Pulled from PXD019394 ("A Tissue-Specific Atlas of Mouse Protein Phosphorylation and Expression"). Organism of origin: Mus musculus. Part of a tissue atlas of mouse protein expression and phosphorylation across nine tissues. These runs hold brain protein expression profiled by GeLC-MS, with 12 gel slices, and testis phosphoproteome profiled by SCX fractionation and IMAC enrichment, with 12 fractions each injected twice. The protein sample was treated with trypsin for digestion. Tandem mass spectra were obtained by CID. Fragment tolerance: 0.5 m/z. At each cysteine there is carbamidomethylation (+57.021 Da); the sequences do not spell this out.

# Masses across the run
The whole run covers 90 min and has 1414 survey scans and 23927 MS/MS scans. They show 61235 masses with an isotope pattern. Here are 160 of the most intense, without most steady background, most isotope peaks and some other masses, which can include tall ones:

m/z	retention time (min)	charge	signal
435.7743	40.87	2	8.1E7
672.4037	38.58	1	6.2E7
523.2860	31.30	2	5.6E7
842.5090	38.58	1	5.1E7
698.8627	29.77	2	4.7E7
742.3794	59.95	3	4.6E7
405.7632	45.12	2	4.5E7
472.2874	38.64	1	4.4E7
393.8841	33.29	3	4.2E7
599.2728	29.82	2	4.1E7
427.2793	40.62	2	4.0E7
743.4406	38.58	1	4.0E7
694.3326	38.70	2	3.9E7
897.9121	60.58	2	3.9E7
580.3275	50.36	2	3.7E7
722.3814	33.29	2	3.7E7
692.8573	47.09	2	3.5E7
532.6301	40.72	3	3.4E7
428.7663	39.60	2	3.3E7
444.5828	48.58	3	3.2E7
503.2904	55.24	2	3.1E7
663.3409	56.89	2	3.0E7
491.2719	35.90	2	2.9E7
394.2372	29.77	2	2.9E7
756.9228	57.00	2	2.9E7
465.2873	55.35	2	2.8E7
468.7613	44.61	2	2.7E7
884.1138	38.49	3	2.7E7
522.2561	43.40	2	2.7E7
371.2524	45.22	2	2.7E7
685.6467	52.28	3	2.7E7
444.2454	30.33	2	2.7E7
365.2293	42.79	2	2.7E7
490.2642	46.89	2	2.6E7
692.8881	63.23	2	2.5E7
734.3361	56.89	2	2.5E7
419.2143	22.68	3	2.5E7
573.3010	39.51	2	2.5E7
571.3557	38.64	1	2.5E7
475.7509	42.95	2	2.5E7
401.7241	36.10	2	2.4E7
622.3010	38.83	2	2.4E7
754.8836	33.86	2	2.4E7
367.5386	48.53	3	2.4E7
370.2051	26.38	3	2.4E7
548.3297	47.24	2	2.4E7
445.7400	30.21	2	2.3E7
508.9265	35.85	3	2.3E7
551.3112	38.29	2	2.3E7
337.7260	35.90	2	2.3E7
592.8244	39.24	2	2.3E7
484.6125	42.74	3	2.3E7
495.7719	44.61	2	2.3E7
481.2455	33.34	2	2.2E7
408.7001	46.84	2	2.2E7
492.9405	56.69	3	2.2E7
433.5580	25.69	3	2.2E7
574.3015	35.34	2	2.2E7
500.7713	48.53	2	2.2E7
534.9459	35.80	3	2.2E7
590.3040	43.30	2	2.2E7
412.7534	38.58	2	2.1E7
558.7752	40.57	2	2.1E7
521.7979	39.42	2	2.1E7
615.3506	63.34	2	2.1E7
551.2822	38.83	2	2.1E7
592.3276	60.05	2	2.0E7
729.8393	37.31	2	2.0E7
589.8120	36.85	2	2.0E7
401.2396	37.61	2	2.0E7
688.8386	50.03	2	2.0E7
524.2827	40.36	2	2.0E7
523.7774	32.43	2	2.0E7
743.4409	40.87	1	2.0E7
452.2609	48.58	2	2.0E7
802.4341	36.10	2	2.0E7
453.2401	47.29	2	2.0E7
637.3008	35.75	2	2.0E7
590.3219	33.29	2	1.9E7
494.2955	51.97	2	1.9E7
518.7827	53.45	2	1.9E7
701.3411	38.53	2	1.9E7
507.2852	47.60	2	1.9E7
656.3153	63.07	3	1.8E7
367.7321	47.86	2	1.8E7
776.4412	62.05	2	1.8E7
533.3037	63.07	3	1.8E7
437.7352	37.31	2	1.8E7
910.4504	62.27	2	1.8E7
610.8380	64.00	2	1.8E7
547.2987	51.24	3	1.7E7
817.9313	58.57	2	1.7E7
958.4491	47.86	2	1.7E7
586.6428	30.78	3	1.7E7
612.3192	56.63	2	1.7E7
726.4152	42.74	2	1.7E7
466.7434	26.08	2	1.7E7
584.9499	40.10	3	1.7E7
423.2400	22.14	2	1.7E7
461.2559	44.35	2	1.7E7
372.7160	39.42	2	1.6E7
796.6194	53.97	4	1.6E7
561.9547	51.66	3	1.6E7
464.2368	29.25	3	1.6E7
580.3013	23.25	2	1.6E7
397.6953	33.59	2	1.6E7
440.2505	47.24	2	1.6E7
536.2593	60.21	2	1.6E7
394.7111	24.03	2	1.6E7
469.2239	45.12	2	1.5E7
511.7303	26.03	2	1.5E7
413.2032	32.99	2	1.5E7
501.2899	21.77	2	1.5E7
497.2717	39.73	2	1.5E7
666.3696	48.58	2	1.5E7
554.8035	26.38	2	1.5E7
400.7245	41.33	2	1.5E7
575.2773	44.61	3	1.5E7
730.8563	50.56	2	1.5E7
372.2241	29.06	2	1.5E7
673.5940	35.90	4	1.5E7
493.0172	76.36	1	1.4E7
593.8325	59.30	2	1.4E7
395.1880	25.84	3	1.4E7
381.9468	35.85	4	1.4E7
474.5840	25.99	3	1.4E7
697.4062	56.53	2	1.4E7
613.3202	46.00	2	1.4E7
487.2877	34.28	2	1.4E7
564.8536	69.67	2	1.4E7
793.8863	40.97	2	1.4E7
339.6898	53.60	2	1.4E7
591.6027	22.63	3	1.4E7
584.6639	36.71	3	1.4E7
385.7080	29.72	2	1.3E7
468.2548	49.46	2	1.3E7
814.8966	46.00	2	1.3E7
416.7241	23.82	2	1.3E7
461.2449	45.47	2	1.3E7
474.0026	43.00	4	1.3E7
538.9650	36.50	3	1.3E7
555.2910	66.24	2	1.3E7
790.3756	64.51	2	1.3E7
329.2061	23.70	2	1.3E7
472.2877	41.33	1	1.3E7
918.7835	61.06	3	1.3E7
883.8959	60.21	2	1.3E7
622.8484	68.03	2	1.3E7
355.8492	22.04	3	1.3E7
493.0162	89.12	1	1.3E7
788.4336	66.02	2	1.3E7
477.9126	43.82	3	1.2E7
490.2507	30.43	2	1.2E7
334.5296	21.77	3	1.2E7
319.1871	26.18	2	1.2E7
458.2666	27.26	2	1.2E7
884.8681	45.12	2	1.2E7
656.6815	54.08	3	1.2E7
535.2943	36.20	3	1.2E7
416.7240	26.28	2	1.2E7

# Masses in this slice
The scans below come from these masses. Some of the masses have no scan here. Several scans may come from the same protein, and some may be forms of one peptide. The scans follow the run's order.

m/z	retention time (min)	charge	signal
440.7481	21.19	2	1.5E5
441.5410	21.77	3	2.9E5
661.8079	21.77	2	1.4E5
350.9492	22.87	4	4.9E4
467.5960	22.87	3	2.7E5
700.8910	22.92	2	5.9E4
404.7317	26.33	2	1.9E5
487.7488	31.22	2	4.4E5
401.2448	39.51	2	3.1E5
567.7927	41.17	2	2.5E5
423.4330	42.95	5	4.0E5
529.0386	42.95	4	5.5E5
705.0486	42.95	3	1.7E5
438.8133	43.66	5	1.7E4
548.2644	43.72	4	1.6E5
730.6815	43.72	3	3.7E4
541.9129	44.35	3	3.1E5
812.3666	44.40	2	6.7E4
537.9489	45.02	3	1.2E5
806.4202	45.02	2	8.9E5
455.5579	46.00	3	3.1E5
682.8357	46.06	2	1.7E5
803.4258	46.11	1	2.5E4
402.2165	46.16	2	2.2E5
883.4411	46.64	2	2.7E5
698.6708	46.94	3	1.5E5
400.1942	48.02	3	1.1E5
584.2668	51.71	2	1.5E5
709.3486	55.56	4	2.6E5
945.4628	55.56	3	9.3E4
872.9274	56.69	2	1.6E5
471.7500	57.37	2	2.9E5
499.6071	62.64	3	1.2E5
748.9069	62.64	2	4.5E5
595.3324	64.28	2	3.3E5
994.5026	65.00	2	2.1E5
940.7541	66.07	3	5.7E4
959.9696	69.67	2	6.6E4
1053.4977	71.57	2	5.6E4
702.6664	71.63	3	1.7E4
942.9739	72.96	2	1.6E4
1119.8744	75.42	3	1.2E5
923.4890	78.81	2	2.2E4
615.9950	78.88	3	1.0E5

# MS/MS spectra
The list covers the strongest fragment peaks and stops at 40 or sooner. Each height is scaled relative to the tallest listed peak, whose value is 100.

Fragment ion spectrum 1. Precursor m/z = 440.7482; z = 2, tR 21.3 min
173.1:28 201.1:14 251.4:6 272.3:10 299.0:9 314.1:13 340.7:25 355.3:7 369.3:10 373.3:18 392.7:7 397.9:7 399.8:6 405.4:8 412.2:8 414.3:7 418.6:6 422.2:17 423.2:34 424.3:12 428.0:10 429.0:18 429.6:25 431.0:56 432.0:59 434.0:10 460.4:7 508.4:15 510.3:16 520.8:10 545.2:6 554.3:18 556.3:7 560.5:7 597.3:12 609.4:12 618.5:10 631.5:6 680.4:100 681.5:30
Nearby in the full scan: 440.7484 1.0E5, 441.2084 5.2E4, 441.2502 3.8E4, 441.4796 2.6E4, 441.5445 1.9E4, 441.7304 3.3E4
Peptide call: SIAVHPEK
Confidence: 98%
Peaks accounted for: y6 = 680.4, prec-18^2 = 432.0, y6 M+1 = 681.5, a2 = 173.1, y6^2 = 340.7, y3 = 373.3, y4 = 510.3, b5 = 508.4, b2 = 201.1, y5 = 609.4, b3 = 272.3, y3-18 = 355.3

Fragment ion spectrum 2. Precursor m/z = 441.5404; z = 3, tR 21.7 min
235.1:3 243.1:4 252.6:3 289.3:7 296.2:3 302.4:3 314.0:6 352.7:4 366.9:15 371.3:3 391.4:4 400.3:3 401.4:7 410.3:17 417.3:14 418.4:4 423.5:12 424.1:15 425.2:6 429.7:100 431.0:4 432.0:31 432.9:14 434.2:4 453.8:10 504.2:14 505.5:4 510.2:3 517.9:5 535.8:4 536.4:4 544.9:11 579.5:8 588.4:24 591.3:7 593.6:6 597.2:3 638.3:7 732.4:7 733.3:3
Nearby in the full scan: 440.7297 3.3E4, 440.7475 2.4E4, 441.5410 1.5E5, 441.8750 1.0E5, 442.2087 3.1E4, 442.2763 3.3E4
Peptide call: FSRPDESSQNR
Confidence: 99%
Peaks accounted for: y10^2 = 588.4, b7^2 = 410.3, b6^2 = 366.9, y4 = 504.2, y3 = 417.3, y9^2 = 544.9, b8^2 = 453.8, y10-18^2 = 579.5, b6 = 732.4, y2 = 289.3, y5 = 591.3, b9^2 = 517.9, b3 = 391.4, b5^2 = 302.4, y3-17 = 400.3, y5^2 = 296.2, b6 M+1 = 733.3, y4^2 = 252.6, b2 = 235.1

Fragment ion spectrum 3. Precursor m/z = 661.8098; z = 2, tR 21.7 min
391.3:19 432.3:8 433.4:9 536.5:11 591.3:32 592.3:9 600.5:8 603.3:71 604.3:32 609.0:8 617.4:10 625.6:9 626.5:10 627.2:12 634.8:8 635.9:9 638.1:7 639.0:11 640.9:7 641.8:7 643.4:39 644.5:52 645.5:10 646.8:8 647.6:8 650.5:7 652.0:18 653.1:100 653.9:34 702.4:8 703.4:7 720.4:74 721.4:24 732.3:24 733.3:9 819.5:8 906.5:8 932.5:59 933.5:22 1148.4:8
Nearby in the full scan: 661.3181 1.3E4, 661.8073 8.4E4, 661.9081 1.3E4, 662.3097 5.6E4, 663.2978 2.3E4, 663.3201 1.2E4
Same neutral mass as scan 2, at another charge and at about the same time. Shared peaks include that scan's b3, b6 and y5.
Peptide call: FSRPDESSQNR
Confidence: 99%
Peaks accounted for: prec-18^2 = 653.1, y6 = 720.4, b5 = 603.3, y8 = 932.5, y5 = 591.3, b5 M+1 = 604.3, b6 = 732.3, y6 M+1 = 721.4, y8 M+1 = 933.5, b3 = 391.3, y5 M+1 = 592.3, b6 M+1 = 733.3, y6-18 = 702.4, b10 = 1148.4, b8 = 906.5, b7 = 819.5

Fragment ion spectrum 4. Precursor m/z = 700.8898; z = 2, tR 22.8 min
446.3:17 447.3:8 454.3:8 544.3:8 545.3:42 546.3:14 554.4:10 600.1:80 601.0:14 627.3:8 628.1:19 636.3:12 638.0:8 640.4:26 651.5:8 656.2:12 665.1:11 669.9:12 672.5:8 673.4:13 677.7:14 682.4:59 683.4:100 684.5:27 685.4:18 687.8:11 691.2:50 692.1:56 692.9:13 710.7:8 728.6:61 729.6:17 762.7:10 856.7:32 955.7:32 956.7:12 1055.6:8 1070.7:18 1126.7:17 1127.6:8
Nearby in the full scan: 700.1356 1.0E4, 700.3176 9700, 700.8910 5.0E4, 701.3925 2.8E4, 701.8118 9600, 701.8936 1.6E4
Peptide call: SDKDVKPTALAQK
Confidence: 99%
Peaks accounted for: y11^2 = 600.1, y7 = 728.6, prec-18^2 = 692.1, b5 = 545.3, y9 = 955.7, y8 = 856.7, y10 = 1070.7, b11 = 1126.7, y7 M+1 = 729.6, b4 = 446.3, b5 M+1 = 546.3, b6 = 673.4, y9 M+1 = 956.7, b10 = 1055.6, b11 M+1 = 1127.6

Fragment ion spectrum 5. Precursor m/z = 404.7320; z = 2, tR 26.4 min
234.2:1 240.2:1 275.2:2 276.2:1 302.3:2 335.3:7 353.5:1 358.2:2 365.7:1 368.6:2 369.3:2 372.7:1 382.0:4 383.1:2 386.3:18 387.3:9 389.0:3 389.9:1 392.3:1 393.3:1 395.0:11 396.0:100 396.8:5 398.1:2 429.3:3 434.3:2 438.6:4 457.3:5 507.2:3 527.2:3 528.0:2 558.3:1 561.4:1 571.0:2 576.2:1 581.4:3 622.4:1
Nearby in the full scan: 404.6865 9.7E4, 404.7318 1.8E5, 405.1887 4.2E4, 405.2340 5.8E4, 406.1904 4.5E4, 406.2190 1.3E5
Peptide call: QVFVTSK
Confidence: 95%
Peaks accounted for: prec-18^2 = 396.0, y3 = 335.3, b4-17 = 457.3, y5 = 581.4

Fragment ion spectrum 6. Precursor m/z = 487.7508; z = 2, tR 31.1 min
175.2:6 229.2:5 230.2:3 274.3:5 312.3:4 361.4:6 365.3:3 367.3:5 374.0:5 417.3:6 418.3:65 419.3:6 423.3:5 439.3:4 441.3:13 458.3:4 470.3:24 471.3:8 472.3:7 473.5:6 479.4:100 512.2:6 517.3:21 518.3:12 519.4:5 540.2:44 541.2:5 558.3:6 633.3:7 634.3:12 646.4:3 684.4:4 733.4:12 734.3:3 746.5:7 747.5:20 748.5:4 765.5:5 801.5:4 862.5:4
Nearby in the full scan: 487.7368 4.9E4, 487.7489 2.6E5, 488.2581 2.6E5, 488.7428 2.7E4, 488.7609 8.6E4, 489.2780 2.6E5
Peptide call: IDLDTGANR
Confidence: 99%
Peaks accounted for: b5-18 = 540.2, y5 = 518.3, y6 = 633.3, y7 = 746.5, y4 = 417.3, y1 = 175.2, b5 = 558.3, b2 = 229.2, y5 M+1 = 519.4, b5-18 M+1 = 541.2, b4-18 = 439.3

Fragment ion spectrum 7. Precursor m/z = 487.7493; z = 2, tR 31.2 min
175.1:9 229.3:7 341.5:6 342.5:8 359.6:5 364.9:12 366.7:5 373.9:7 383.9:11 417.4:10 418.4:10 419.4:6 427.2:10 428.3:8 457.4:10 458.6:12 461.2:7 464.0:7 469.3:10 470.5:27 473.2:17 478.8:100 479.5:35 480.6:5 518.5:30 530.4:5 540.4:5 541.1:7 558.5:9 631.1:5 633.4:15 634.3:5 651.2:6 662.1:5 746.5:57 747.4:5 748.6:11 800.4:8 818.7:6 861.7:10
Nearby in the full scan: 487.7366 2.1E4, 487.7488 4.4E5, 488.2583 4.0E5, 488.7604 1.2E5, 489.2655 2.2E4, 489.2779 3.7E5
Same precursor as scan 6 and at about the same time. Shared peaks include scan 6's b2, b5, y1, y4, y5, y6 and y7.
Peptide call: IDLDTGANR
Confidence: 99%
Peaks accounted for: prec-18^2 = 478.8, y7 = 746.5, y5 = 518.5, y6 = 633.4, y7-18^2 = 364.9, b4 = 457.4, y4 = 417.4, y8 = 861.7, b5 = 558.5, y1 = 175.1, b8 = 800.4, b3 = 342.5, b2 = 229.3, y7^2 = 373.9, y6 M+1 = 634.3, b5-18 = 540.4, a5 = 530.4, y7 M+1 = 747.4

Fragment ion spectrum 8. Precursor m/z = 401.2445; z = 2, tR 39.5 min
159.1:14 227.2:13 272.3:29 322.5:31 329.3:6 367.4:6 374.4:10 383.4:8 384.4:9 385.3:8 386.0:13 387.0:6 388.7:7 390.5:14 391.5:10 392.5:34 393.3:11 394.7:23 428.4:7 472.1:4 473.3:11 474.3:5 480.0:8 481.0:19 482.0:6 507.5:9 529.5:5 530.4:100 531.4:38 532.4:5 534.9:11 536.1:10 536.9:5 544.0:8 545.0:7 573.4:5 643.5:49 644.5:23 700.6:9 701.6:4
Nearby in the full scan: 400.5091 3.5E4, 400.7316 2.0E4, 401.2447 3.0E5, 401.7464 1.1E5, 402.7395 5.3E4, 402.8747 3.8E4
Peptide call: TGLGVNLK
Confidence: 99%
Peaks accounted for: y5 = 530.4, y6 = 643.5, y5 M+1 = 531.4, prec-18^2 = 392.5, y6^2 = 322.5, b3 = 272.3, y6 M+1 = 644.5, b2 = 159.1, y4 = 473.3, y3 = 374.4, y7 = 700.6, b5 = 428.4, b4 = 329.3, y7 M+1 = 701.6

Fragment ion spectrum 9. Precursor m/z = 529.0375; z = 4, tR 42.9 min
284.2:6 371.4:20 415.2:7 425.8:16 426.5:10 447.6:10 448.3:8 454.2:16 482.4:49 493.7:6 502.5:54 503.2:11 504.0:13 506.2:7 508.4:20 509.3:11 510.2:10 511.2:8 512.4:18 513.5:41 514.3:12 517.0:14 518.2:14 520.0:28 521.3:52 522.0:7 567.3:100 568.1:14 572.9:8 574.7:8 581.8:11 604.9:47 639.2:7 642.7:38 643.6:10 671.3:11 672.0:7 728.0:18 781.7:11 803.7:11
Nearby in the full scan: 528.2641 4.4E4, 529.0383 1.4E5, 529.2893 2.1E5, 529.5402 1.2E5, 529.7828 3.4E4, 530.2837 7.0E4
Peptide call: TSIIHGIDKPQCLAAHPVR
Confidence: 99%
Peaks accounted for: y15^3 = 567.3, y13^3 = 502.5, y14^3 = 521.3, y16^3 = 604.9, y17^3 = 642.7, y4 = 508.4, y3 = 371.4, b14^3 = 512.4, b16^3 = 581.8, y14^2 = 781.7, b15^2 = 803.7, y11^3 = 426.5, y10^2 = 574.7, b4 = 415.2, y11^2 = 639.2, b3-18 = 284.2

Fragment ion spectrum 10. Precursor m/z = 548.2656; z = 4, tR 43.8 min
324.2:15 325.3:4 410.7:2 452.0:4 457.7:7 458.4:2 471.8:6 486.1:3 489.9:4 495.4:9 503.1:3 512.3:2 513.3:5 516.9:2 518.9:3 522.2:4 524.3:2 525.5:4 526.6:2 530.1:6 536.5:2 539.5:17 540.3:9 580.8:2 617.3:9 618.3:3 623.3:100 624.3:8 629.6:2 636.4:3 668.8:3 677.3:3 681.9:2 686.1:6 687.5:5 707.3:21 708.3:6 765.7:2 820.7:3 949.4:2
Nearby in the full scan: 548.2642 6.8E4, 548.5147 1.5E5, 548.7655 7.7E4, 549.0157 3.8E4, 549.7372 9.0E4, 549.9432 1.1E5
Peptide call: WHPDKNPENHDIANEVFK
Confidence: 99%
Peaks accounted for: y16^3 = 623.3, y6 or y12^2 = 707.3, b2 = 324.2, y16-18^3 = 617.3, b12^3 = 495.4, b11^2 = 686.1, y7 = 820.7, y5 = 636.4, b4 = 536.5

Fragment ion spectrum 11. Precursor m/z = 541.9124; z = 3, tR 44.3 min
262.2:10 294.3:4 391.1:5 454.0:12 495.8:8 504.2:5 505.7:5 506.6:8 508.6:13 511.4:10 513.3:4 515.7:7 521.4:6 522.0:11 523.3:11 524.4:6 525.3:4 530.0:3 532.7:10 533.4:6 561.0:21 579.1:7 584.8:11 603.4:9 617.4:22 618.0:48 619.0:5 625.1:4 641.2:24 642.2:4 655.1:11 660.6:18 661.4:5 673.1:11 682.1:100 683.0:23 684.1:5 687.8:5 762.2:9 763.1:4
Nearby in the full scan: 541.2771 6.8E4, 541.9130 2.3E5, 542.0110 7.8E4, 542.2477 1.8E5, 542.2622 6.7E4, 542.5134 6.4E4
Peptide call: TCEIVDYCASHLR
Confidence: 99%
Peaks accounted for: y11^2 = 682.1, y10^2 = 617.4, y9^2 = 561.0, y12^3 = 508.6, y7^2 = 454.0, y8^2 = 511.4, b2 = 262.2, y12^2 = 762.2, b5 = 603.4, b8^2 = 521.4, b4 = 504.2, b3 = 391.1

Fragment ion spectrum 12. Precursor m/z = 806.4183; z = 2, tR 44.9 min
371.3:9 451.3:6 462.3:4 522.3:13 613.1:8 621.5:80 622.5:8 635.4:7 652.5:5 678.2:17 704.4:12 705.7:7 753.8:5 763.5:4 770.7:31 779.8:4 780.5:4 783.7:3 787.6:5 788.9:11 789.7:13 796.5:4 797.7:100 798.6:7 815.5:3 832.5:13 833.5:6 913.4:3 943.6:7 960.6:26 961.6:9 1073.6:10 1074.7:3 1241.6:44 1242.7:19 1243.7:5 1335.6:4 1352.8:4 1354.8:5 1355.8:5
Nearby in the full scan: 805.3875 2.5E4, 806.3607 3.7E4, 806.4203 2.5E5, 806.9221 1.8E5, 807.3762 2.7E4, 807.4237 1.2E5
Peptide call: QELPALQQNQSDLK
Confidence: 99%
Peaks accounted for: prec-18^2 = 797.7, y11^2 = 621.5, y11 = 1241.6, y8 = 960.6, y11 M+1 = 1242.7, y12^2 = 678.2, b5-17 = 522.3, y7 = 832.5, y6 = 704.4, y9 = 1073.6, y8 M+1 = 961.6, b3 = 371.3, b6-17 = 635.4, y8-17 = 943.6, b4-17 = 451.3, y7 M+1 = 833.5, y12 M+1 = 1355.8, y12 = 1354.8, b6 = 652.5, b12-17 = 1335.6, b7-17 = 763.5, b7 = 780.5, y4 = 462.3, b12 = 1352.8, y9 M+1 = 1074.7, y7-17 = 815.5

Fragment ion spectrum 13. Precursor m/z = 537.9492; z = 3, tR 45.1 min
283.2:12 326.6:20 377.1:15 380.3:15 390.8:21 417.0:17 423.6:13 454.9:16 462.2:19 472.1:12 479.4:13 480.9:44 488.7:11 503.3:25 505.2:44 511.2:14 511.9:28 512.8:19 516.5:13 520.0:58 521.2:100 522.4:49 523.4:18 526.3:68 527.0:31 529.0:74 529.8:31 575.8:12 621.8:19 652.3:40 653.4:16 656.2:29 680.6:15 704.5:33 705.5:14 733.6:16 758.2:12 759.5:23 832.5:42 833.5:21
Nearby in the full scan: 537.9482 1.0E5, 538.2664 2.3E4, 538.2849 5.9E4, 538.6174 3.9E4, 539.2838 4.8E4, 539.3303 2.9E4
Same neutral mass as scan 12, in a different charge state and at about the same time. The peaks in common include scan 12's b6, y4, y6, y7 and y11^2.
Peptide call: QELPALQQNQSDLK
Confidence: 90%
Peaks accounted for: y8^2 = 480.9, y7 = 832.5, b6 = 652.3, y6 = 704.5, b9^2 = 511.9, b7^2 = 390.8, y7 M+1 = 833.5, y11^2 = 621.8, y4 = 462.2, y7^2 = 417.0, b8^2 = 454.9, b6 M+1 = 653.4, b13^2 or y13-18^2 = 733.6, y6 M+1 = 705.5, b10^2 = 575.8

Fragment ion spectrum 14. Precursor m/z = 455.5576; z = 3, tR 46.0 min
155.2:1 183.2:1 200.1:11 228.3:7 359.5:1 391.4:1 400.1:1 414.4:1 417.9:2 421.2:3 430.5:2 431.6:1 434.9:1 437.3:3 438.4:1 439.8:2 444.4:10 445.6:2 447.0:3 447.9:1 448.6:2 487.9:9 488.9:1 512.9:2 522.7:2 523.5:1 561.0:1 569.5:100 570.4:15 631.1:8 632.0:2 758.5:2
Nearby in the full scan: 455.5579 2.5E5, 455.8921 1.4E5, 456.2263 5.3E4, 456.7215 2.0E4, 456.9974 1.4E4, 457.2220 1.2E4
Peptide call: NIYFVDHVSDR
Confidence: 90%
Peaks accounted for: y9^2 = 569.5, a2 = 200.1, y8^2 = 487.9, b2 = 228.3, b7^2 = 445.6, y10^3 = 417.9

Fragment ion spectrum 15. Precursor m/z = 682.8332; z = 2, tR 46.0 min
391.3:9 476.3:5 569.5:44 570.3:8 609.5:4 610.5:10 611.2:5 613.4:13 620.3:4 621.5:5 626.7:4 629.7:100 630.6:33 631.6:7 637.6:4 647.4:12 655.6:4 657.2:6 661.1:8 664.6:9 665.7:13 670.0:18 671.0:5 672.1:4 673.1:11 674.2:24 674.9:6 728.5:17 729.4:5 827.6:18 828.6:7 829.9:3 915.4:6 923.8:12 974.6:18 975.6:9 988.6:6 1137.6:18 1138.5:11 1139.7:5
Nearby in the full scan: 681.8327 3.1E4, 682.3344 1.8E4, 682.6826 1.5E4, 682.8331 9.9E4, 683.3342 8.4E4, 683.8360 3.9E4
Peptide call: NIYFVDHVSDR
Confidence: 99%
Peaks accounted for: y9^2 = 569.5, prec-18^2 = 674.2, y9 = 1137.6, y8 = 974.6, y7 = 827.6, y6 = 728.5, y5 = 613.4, y9 M+1 = 1138.5, b3 = 391.3, y8 M+1 = 975.6, y7 M+1 = 828.6, b8 = 988.6, y6 M+1 = 729.4, y4 = 476.3, a5 = 609.5, b5-17 = 620.3

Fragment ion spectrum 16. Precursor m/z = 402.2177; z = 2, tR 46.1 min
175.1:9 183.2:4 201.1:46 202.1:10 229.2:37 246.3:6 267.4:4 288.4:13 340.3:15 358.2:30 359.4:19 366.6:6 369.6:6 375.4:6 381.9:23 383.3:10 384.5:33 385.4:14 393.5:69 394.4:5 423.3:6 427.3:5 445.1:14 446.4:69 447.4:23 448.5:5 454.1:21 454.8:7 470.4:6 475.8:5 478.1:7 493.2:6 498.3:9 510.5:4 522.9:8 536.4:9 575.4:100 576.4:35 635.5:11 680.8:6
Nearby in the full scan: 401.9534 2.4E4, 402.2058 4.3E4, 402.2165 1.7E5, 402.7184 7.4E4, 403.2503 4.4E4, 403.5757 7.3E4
Peptide call: VEESALR
Confidence: 90%
Alternatives: DLEGTIR [5%]
The fragments do not clearly separate these candidates.
Fragments explained for the leading candidate: y5 = 575.4, y4 = 446.4, prec-18^2 = 393.5, a2 = 201.1, b2 = 229.2, y5 M+1 = 576.4, b3 = 358.2, y4 M+1 = 447.4, y3 = 359.4, b3-18 = 340.3, b4 = 445.1, y2 or y5^2 = 288.4, y1 = 175.1, b5-18 = 498.3, b4-18 = 427.3

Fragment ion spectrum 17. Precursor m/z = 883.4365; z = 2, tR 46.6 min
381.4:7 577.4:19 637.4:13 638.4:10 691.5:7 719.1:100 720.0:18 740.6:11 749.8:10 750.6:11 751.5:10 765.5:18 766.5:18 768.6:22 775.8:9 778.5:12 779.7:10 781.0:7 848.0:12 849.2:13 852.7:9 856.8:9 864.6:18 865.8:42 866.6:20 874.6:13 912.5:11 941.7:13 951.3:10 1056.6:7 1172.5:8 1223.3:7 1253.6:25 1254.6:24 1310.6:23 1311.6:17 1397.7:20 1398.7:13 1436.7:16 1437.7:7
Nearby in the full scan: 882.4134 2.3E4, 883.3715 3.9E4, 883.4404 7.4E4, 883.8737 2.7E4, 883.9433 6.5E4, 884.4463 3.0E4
Peptide call: GPLTSGPTNYSNPVYAK
Confidence: 90%
Peaks accounted for: y11 = 1253.6, y11 M+1 = 1254.6, y12 = 1310.6, y13 = 1397.7, y5 = 577.4, y12 M+1 = 1311.6, y13 M+1 = 1398.7, prec-18^2 = 874.6, y7 = 778.5, y14^2 = 749.8, b12-17 = 1172.5, y6 = 691.5, y3 = 381.4

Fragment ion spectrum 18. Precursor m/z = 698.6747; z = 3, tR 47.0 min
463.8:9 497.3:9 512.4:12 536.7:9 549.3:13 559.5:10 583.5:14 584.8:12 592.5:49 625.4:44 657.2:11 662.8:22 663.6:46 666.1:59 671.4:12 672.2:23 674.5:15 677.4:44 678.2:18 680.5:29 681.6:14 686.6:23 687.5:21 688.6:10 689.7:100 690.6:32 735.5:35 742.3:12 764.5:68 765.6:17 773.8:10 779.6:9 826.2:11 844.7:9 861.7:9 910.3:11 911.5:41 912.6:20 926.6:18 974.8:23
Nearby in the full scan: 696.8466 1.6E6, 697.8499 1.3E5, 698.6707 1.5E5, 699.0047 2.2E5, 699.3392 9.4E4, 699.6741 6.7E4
Peptide call: KPQASLPGM(+15.99)EQFSGACLEK
Confidence: 90%
Peaks accounted for: y7 = 764.5, b12^2 = 666.1, b11^2 = 592.5, y6 = 677.4, b6 = 625.4, y8 = 911.5, y13^2 = 735.5, b18^2 or y18-18^2 = 974.8, y8 M+1 = 912.6, y6 M+1 = 678.2, y7 M+1 = 765.6, y4 = 549.3, b5 = 512.4, b17^2 = 910.3, b15^2 = 773.8, b8 = 779.6, b9^2 = 463.8

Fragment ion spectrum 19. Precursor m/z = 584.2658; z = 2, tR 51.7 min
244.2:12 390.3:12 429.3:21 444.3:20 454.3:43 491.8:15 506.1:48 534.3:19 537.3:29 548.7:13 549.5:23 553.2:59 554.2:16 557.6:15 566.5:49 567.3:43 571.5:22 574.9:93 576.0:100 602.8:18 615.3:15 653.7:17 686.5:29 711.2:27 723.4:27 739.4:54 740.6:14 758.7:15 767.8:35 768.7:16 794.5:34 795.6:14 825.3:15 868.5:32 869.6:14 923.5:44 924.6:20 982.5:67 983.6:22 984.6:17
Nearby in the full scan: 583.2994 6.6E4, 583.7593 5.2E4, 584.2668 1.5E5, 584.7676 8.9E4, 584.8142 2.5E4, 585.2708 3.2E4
Peptide call: NANEWVCFK
Confidence: 99%
Peaks accounted for: y7 = 982.5, y4 = 553.2, y5 = 739.4, y3 = 454.3, y6 = 868.5, y7 M+1 = 983.6, b4 = 429.3, y4 M+1 = 554.2, y7^2 = 491.8, b5 = 615.3, y5 M+1 = 740.6, y6 M+1 = 869.6

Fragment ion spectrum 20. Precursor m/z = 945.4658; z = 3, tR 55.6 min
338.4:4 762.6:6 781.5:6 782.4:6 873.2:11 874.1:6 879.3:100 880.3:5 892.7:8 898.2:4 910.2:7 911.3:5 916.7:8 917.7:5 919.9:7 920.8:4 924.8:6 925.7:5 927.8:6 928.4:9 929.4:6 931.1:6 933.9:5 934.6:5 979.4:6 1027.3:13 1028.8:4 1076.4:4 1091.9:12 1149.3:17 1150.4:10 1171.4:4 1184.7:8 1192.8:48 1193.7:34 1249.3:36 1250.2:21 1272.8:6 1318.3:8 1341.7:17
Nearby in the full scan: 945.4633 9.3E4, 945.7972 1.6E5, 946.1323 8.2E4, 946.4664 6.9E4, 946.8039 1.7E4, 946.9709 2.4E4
Peptide call: SIHLSDETNLNSPVRPYENPNYFK
Confidence: 90%
Peaks accounted for: y22^3 = 879.3, y20^2 = 1192.8, y21^2 = 1249.3, y19^2 = 1149.3, y17^2 or b18^2 = 1027.3, y18^2 = 1091.9, y23^3 = 916.7, b9-18 = 979.4, y12^2 = 762.6, b3 = 338.4, y9 = 1171.4

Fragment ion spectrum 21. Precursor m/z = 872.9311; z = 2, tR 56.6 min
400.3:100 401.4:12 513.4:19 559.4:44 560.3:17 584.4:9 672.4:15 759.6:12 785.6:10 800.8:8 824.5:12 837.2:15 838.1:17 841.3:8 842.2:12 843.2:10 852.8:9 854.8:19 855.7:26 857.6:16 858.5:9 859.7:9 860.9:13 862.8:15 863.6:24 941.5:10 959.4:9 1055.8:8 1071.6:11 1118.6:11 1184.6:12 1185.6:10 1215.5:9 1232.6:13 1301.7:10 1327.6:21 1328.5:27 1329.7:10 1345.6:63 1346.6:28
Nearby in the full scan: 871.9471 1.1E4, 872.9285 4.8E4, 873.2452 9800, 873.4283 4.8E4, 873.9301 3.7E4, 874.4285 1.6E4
Peptide call: unknown

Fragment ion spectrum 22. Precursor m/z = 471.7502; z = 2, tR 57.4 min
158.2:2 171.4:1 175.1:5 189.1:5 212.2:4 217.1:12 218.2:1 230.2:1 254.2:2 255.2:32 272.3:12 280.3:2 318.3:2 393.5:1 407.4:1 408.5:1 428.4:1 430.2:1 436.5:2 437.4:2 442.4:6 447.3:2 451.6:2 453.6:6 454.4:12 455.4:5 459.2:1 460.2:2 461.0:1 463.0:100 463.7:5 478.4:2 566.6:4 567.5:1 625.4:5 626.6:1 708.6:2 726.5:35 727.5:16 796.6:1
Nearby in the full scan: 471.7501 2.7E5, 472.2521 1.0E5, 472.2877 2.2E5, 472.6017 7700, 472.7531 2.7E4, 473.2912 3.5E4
Peptide call: SETFAFLK
Confidence: 99%
Peaks accounted for: prec-18^2 = 463.0, y6 = 726.5, y6 M+1 = 727.5, b2 = 217.1, y5 = 625.4, a2 = 189.1, a4 = 437.4, y6-18 = 708.6, y5 M+1 = 626.6

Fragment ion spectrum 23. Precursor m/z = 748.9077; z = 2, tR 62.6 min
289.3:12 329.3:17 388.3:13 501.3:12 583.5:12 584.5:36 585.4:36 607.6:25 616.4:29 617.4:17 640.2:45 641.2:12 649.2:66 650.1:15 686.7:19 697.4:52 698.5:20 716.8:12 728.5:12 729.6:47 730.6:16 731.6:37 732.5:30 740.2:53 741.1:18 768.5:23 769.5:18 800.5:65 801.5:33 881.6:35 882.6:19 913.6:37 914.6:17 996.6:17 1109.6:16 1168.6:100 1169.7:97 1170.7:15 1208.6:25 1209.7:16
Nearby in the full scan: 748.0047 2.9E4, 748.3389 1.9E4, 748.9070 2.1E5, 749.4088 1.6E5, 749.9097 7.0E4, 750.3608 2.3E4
Peptide call: AEQPSALALDLVNR
Confidence: 99%
Peaks accounted for: y11 = 1168.6, y12^2 = 649.2, y7 = 800.5, prec-18^2 = 740.2, b7 = 697.4, y6 = 729.6, y8 = 913.6, b9 = 881.6, y7 M+1 = 801.5, y5 = 616.4, b12 = 1208.6, b8 = 768.5, b7 M+1 = 698.5, b9 M+1 = 882.6, y8 M+1 = 914.6, b10 = 996.6, b3 = 329.3, y6 M+1 = 730.6, b12 M+1 = 1209.7, b11 = 1109.6, y3 = 388.3, y2 = 289.3, y4 = 501.3

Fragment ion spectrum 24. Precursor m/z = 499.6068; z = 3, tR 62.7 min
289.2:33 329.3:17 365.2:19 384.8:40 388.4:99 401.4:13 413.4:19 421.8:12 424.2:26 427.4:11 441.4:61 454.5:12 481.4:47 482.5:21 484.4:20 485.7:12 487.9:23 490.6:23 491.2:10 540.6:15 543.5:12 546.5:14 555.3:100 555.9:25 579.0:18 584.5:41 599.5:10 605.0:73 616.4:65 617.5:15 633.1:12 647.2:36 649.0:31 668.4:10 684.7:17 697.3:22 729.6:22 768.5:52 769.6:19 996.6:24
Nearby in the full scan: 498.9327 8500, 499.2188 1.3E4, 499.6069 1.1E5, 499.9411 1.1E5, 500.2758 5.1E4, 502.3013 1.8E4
The same neutral mass as scan 23, at another charge and at about the same time. Shared peaks include scan 23's b7, b8, b10, y2, y3, y5, y6 and y12^2.
Peptide call: AEQPSALALDLVNR
Confidence: 99%
Peaks accounted for: b11^2 = 555.3, y3 = 388.4, b12^2 = 605.0, y5 = 616.4, b9^2 = 441.4, b8 = 768.5, b8^2 = 384.8, y2 = 289.2, y12^2 = 649.0, b10 = 996.6, b7 = 697.3, y6 = 729.6, b8 M+1 = 769.6, b3 = 329.3, y5 M+1 = 617.5, b11-18^2 = 546.5

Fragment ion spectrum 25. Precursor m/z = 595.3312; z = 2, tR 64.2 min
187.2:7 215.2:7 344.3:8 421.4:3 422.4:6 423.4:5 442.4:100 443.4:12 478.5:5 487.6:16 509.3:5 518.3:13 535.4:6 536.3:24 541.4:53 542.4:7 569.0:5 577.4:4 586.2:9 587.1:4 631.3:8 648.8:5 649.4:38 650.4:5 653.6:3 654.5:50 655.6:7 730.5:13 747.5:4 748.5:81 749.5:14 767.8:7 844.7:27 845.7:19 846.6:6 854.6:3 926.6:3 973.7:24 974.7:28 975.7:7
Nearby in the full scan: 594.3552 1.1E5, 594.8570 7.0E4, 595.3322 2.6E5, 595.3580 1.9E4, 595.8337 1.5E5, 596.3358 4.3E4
Peptide call: GDYSLLVPGLR
Confidence: 99%
Peaks accounted for: y4 = 442.4, b7 = 748.5, y5 = 541.4, y6 = 654.5, b6 = 649.4, b5 = 536.3, b7 M+1 = 749.5, b7-18 = 730.5, b5-18 = 518.3, y4 M+1 = 443.4, b6-18 = 631.3, y5 M+1 = 542.4, y7 = 767.8, y6 M+1 = 655.6, b6 M+1 = 650.4, y8 = 854.6

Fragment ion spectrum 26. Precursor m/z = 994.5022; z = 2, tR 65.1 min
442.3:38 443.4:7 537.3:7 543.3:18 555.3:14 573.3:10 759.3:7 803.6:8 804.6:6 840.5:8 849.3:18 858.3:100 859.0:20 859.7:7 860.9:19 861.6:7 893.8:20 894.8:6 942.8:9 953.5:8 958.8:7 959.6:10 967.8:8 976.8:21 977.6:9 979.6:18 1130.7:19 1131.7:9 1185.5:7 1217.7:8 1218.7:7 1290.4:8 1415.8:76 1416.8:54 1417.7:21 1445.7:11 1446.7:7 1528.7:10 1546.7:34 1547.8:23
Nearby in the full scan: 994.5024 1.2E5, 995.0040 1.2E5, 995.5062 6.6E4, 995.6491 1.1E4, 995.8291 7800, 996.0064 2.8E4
Peptide call: DSAPTTPTSPTEFLTPGLR
Confidence: 90%
Peaks accounted for: b9 or y16^2 = 858.3, y13 = 1415.8, y13 M+1 = 1416.8, y4 = 442.3, b15 = 1546.7, b15 M+1 = 1547.8, y17^2 = 893.8, y10 = 1130.7, y5 = 543.3, b6-18 = 555.3, b14 = 1445.7, b15-18 = 1528.7, b6 = 573.3, y10 M+1 = 1131.7, y11 = 1217.7, y7 = 803.6, y4 M+1 = 443.4, b14 M+1 = 1446.7, b12 = 1185.5, y11 M+1 = 1218.7

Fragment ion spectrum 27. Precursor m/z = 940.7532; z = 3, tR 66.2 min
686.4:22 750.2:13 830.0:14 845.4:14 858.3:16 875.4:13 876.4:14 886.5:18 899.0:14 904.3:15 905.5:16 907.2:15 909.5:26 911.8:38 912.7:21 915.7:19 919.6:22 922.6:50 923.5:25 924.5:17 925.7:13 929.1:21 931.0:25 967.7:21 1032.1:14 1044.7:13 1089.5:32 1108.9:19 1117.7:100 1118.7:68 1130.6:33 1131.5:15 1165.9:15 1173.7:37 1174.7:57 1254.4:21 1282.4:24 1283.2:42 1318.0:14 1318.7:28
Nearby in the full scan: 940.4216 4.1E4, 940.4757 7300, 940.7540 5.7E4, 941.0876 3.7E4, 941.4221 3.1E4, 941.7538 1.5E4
Peptide call: SPAGCIGNEFQCRPDGNCIPDLWR via the M+1 peak
Confidence: 45%
Alternatives: SPAGCIGNEFQCRPDGN(+0.98)CIPDLWR [25%]; SPAGCIGN(+0.98)EFQCRPDGNCIPDLWR [20%]
A deamidated peptide is hard to tell from a heavier isotope of the unmodified one.
Fragments explained for the leading candidate: y18^2 = 1117.7, y23^3 = 911.8, b21^2 = 1173.7, y9 = 1130.6, b17^2 = 931.0, y5 = 686.4, y15^2 = 967.7, y20^2 = 1254.4, b9 = 886.5, y9 M+1 = 1131.5, y16^2 = 1032.1, y13^2 = 830.0, b15^2 = 845.4, y12^2 = 750.2

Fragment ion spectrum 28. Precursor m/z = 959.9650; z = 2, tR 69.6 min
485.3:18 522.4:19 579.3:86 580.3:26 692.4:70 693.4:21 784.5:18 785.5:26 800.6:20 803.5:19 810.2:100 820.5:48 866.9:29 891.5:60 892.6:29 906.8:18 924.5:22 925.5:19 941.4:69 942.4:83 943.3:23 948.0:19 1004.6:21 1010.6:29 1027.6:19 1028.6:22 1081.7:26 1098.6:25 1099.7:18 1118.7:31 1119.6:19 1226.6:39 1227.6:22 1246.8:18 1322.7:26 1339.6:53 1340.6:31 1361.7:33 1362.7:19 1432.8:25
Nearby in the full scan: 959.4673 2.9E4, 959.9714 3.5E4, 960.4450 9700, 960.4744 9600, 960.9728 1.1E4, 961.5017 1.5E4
Peptide call: LWWADQNLAQLGTCNK via the M+1 peak
Confidence: 99%
Peaks accounted for: y14^2 = 810.2, y5 = 579.3, y6 = 692.4, y8 = 891.5, b11 = 1339.6, y7 = 820.5, b10 = 1226.6, y12 = 1361.7, y10 = 1118.7, b11 M+1 = 1340.6, y8 M+1 = 892.6, b8-17 = 1010.6, b11-17 = 1322.7, b9-17 = 1081.7, y5 M+1 = 580.3, y13 = 1432.8, b9 = 1098.6, b10 M+1 = 1227.6, y9 = 1004.6, y6 M+1 = 693.4, b6 = 800.6, y10 M+1 = 1119.6, y12 M+1 = 1362.7, b8 = 1027.6, y7-17 = 803.5, y4 = 522.4, b9 M+1 = 1099.7, y11 = 1246.8

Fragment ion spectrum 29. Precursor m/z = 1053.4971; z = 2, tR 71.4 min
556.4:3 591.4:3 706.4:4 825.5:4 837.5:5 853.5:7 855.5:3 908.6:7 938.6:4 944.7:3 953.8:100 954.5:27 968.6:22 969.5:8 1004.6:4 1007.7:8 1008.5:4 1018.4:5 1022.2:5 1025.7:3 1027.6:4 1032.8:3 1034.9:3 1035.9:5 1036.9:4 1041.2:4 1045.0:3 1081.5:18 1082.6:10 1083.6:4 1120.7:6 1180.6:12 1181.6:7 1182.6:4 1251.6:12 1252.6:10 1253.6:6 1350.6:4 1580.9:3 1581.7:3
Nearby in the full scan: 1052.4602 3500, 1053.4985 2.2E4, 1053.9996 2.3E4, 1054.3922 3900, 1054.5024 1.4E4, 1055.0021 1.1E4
Peptide call: TVPDIDDVAVIDFDASEER
Confidence: 99%
Peaks accounted for: y17^2 = 953.8, y8 = 968.6, y9 = 1081.5, y10 = 1180.6, y11 = 1251.6, y11 M+1 = 1252.6, y9 M+1 = 1082.6, y8 M+1 = 969.5, b10-18 = 1007.7, y7 = 853.5, y10 M+1 = 1181.6, b9-18 = 908.6, b11-18 = 1120.7, b8-18 = 837.5, b10-18 M+1 = 1008.5, y6 = 706.4, y12 = 1350.6, y14 M+1 = 1581.7, b8 = 855.5, y14 = 1580.9, y5 = 591.4, b10 = 1025.7

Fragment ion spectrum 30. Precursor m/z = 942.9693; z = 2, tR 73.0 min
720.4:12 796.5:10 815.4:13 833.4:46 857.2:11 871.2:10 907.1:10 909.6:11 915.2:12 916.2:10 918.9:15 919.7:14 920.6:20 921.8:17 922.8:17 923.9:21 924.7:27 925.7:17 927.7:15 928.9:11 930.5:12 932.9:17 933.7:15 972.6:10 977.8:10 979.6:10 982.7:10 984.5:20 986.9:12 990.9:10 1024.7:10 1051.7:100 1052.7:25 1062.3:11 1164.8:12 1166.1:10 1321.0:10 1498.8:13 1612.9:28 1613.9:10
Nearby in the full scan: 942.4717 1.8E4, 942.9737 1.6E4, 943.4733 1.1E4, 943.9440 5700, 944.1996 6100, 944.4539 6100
Peptide call: IADECMIPIENLVNPR via the M+1 peak
Confidence: 80%
Alternatives: something else [20%]
Peaks accounted for: y9 = 1051.7, b7 = 833.4, b14 = 1612.9, y9 M+1 = 1052.7, b13 = 1498.8, b7-18 = 815.4, b6 = 720.4, y10 = 1164.8, b8 = 930.5, b14 M+1 = 1613.9

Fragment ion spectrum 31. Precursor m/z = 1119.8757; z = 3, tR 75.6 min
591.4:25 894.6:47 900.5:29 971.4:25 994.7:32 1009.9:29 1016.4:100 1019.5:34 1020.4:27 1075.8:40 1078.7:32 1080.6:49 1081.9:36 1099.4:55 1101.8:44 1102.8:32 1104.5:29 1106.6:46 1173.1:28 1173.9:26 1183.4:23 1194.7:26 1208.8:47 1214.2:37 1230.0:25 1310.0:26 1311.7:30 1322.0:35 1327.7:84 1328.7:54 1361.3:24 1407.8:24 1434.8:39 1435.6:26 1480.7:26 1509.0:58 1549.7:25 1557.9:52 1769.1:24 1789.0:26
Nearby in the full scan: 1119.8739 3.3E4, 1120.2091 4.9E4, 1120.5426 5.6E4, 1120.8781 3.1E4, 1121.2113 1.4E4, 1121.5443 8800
Peptide call: GENGFPGQPGIKGDRGFPGEMGPSGPPGPQGPPGK
Confidence: 60%
Alternatives: something else [40%]
Peaks accounted for: y12 = 1075.8, b25^2 = 1214.2, y28^3 = 900.5, b31^2 = 1480.7, y11-17 = 971.4, b16-18 = 1549.7

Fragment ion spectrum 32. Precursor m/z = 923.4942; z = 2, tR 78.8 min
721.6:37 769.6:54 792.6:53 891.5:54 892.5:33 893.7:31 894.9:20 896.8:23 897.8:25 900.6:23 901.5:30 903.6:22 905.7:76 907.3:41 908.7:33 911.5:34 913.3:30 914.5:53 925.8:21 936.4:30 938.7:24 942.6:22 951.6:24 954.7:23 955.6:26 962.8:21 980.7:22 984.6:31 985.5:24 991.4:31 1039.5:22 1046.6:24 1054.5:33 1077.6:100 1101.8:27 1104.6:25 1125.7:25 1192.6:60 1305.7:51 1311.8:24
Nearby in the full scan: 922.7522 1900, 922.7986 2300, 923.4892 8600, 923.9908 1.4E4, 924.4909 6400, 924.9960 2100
Peptide call: KIDALLDWVASVGSSER
Confidence: 90%
Peaks accounted for: y10 = 1077.6, y11 = 1192.6, y9 = 891.5, b7 = 769.6, prec-18^2 = 914.5, y8 = 792.6, y12 = 1305.7, y7 = 721.6, y9 M+1 = 892.5, b9 = 1054.5, b8 = 955.6, b10 = 1125.7, b12 = 1311.8, b8-17 = 938.7

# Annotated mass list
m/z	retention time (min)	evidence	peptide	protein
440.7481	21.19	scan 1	SIAVHPEK	Lrp1b
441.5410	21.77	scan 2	FSRPDESSQNR	Sacs
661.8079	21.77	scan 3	FSRPDESSQNR	Sacs
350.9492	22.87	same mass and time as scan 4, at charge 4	SDKDVKPTALAQK	Sacs
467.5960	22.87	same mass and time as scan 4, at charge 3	SDKDVKPTALAQK	Sacs
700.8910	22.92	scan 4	SDKDVKPTALAQK	Sacs
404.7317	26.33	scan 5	QVFVTSK	Lrp1b (or a close relative)
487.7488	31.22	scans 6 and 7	IDLDTGANR	Lrp1b
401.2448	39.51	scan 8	TGLGVNLK	Lrp1b
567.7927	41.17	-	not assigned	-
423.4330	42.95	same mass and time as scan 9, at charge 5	TSIIHGIDKPQCLAAHPVR	Lrp1b
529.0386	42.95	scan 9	TSIIHGIDKPQCLAAHPVR	Lrp1b
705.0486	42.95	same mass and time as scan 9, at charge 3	TSIIHGIDKPQCLAAHPVR	Lrp1b
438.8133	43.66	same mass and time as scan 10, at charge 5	WHPDKNPENHDIANEVFK	Sacs
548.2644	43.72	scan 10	WHPDKNPENHDIANEVFK	Sacs
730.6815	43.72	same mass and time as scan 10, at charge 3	WHPDKNPENHDIANEVFK	Sacs
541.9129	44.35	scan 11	TCEIVDYCASHLR	Lrp1b
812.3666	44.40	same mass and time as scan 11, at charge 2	TCEIVDYCASHLR	Lrp1b
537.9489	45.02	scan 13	QELPALQQNQSDLK	Macf1
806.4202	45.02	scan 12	QELPALQQNQSDLK	Macf1
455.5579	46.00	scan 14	NIYFVDHVSDR	Lrp1b
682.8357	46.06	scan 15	NIYFVDHVSDR	Lrp1b
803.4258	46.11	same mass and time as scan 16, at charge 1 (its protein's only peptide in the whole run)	VEESALR	Ppef2 (rests on one peptide)
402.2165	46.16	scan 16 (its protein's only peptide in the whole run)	VEESALR	Ppef2 (rests on one peptide)
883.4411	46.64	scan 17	GPLTSGPTNYSNPVYAK	a variant or close relative of Lrp1b
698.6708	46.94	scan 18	KPQASLPGM(+15.99)EQFSGACLEK	Macf1
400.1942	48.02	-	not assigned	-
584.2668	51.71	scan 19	NANEWVCFK	Sacs
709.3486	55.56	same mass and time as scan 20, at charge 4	SIHLSDETNLNSPVRPYENPNYFK	Lrp1b
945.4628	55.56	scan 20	SIHLSDETNLNSPVRPYENPNYFK	Lrp1b
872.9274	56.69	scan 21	not assigned	-
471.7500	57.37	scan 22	SETFAFLK	Sacs
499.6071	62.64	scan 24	AEQPSALALDLVNR	Lrp1b
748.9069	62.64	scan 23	AEQPSALALDLVNR	Lrp1b
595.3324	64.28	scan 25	GDYSLLVPGLR	Lrp1b
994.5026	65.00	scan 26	DSAPTTPTSPTEFLTPGLR	Sacs
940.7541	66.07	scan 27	SPAGCIGNEFQCRPDGNCIPDLWR via the M+1 peak (uncertain)	Lrp1b
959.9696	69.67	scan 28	LWWADQNLAQLGTCNK via the M+1 peak	Lrp1b
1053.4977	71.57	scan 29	TVPDIDDVAVIDFDASEER	Lrp1b
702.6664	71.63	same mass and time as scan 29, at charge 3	TVPDIDDVAVIDFDASEER	Lrp1b
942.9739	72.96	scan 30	IADECMIPIENLVNPR via the M+1 peak (uncertain)	Lrp1b, if the peptide is right
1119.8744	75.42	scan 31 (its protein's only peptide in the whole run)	GENGFPGQPGIKGDRGFPGEMGPSGPPGPQGPPGK (uncertain)	Col10a1, if the peptide is right (rests on one peptide)
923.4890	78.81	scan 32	KIDALLDWVASVGSSER	Macf1
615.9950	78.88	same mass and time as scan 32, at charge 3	KIDALLDWVASVGSSER	Macf1

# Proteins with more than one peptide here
- Scans 1, 5, 6, 7, 8, 9, 11, 14, 15, 17, 20, 23, 24, 25, 27, 28 and 29: 14 peptides of Low-density lipoprotein receptor-related protein 1B (Lrp1b, Q9JI18) or of its close relatives. Scan 30 may belong here too.
- Scans 2, 3, 4, 10, 19, 22 and 26: 6 peptides of Sacsin (Sacs, Q9JLC8). These scans cover residues 4072-4079, 4247-4276, 4339-4356, 4471-4479 and 4499-4511 of its 4582 residues.
- Scans 12, 13, 18 and 32: 3 peptides of Actin cross-linking family 7 (Macf1, B1ARU4). These scans cover residues 3607-3620 and 3711-3746 of its 7355 residues.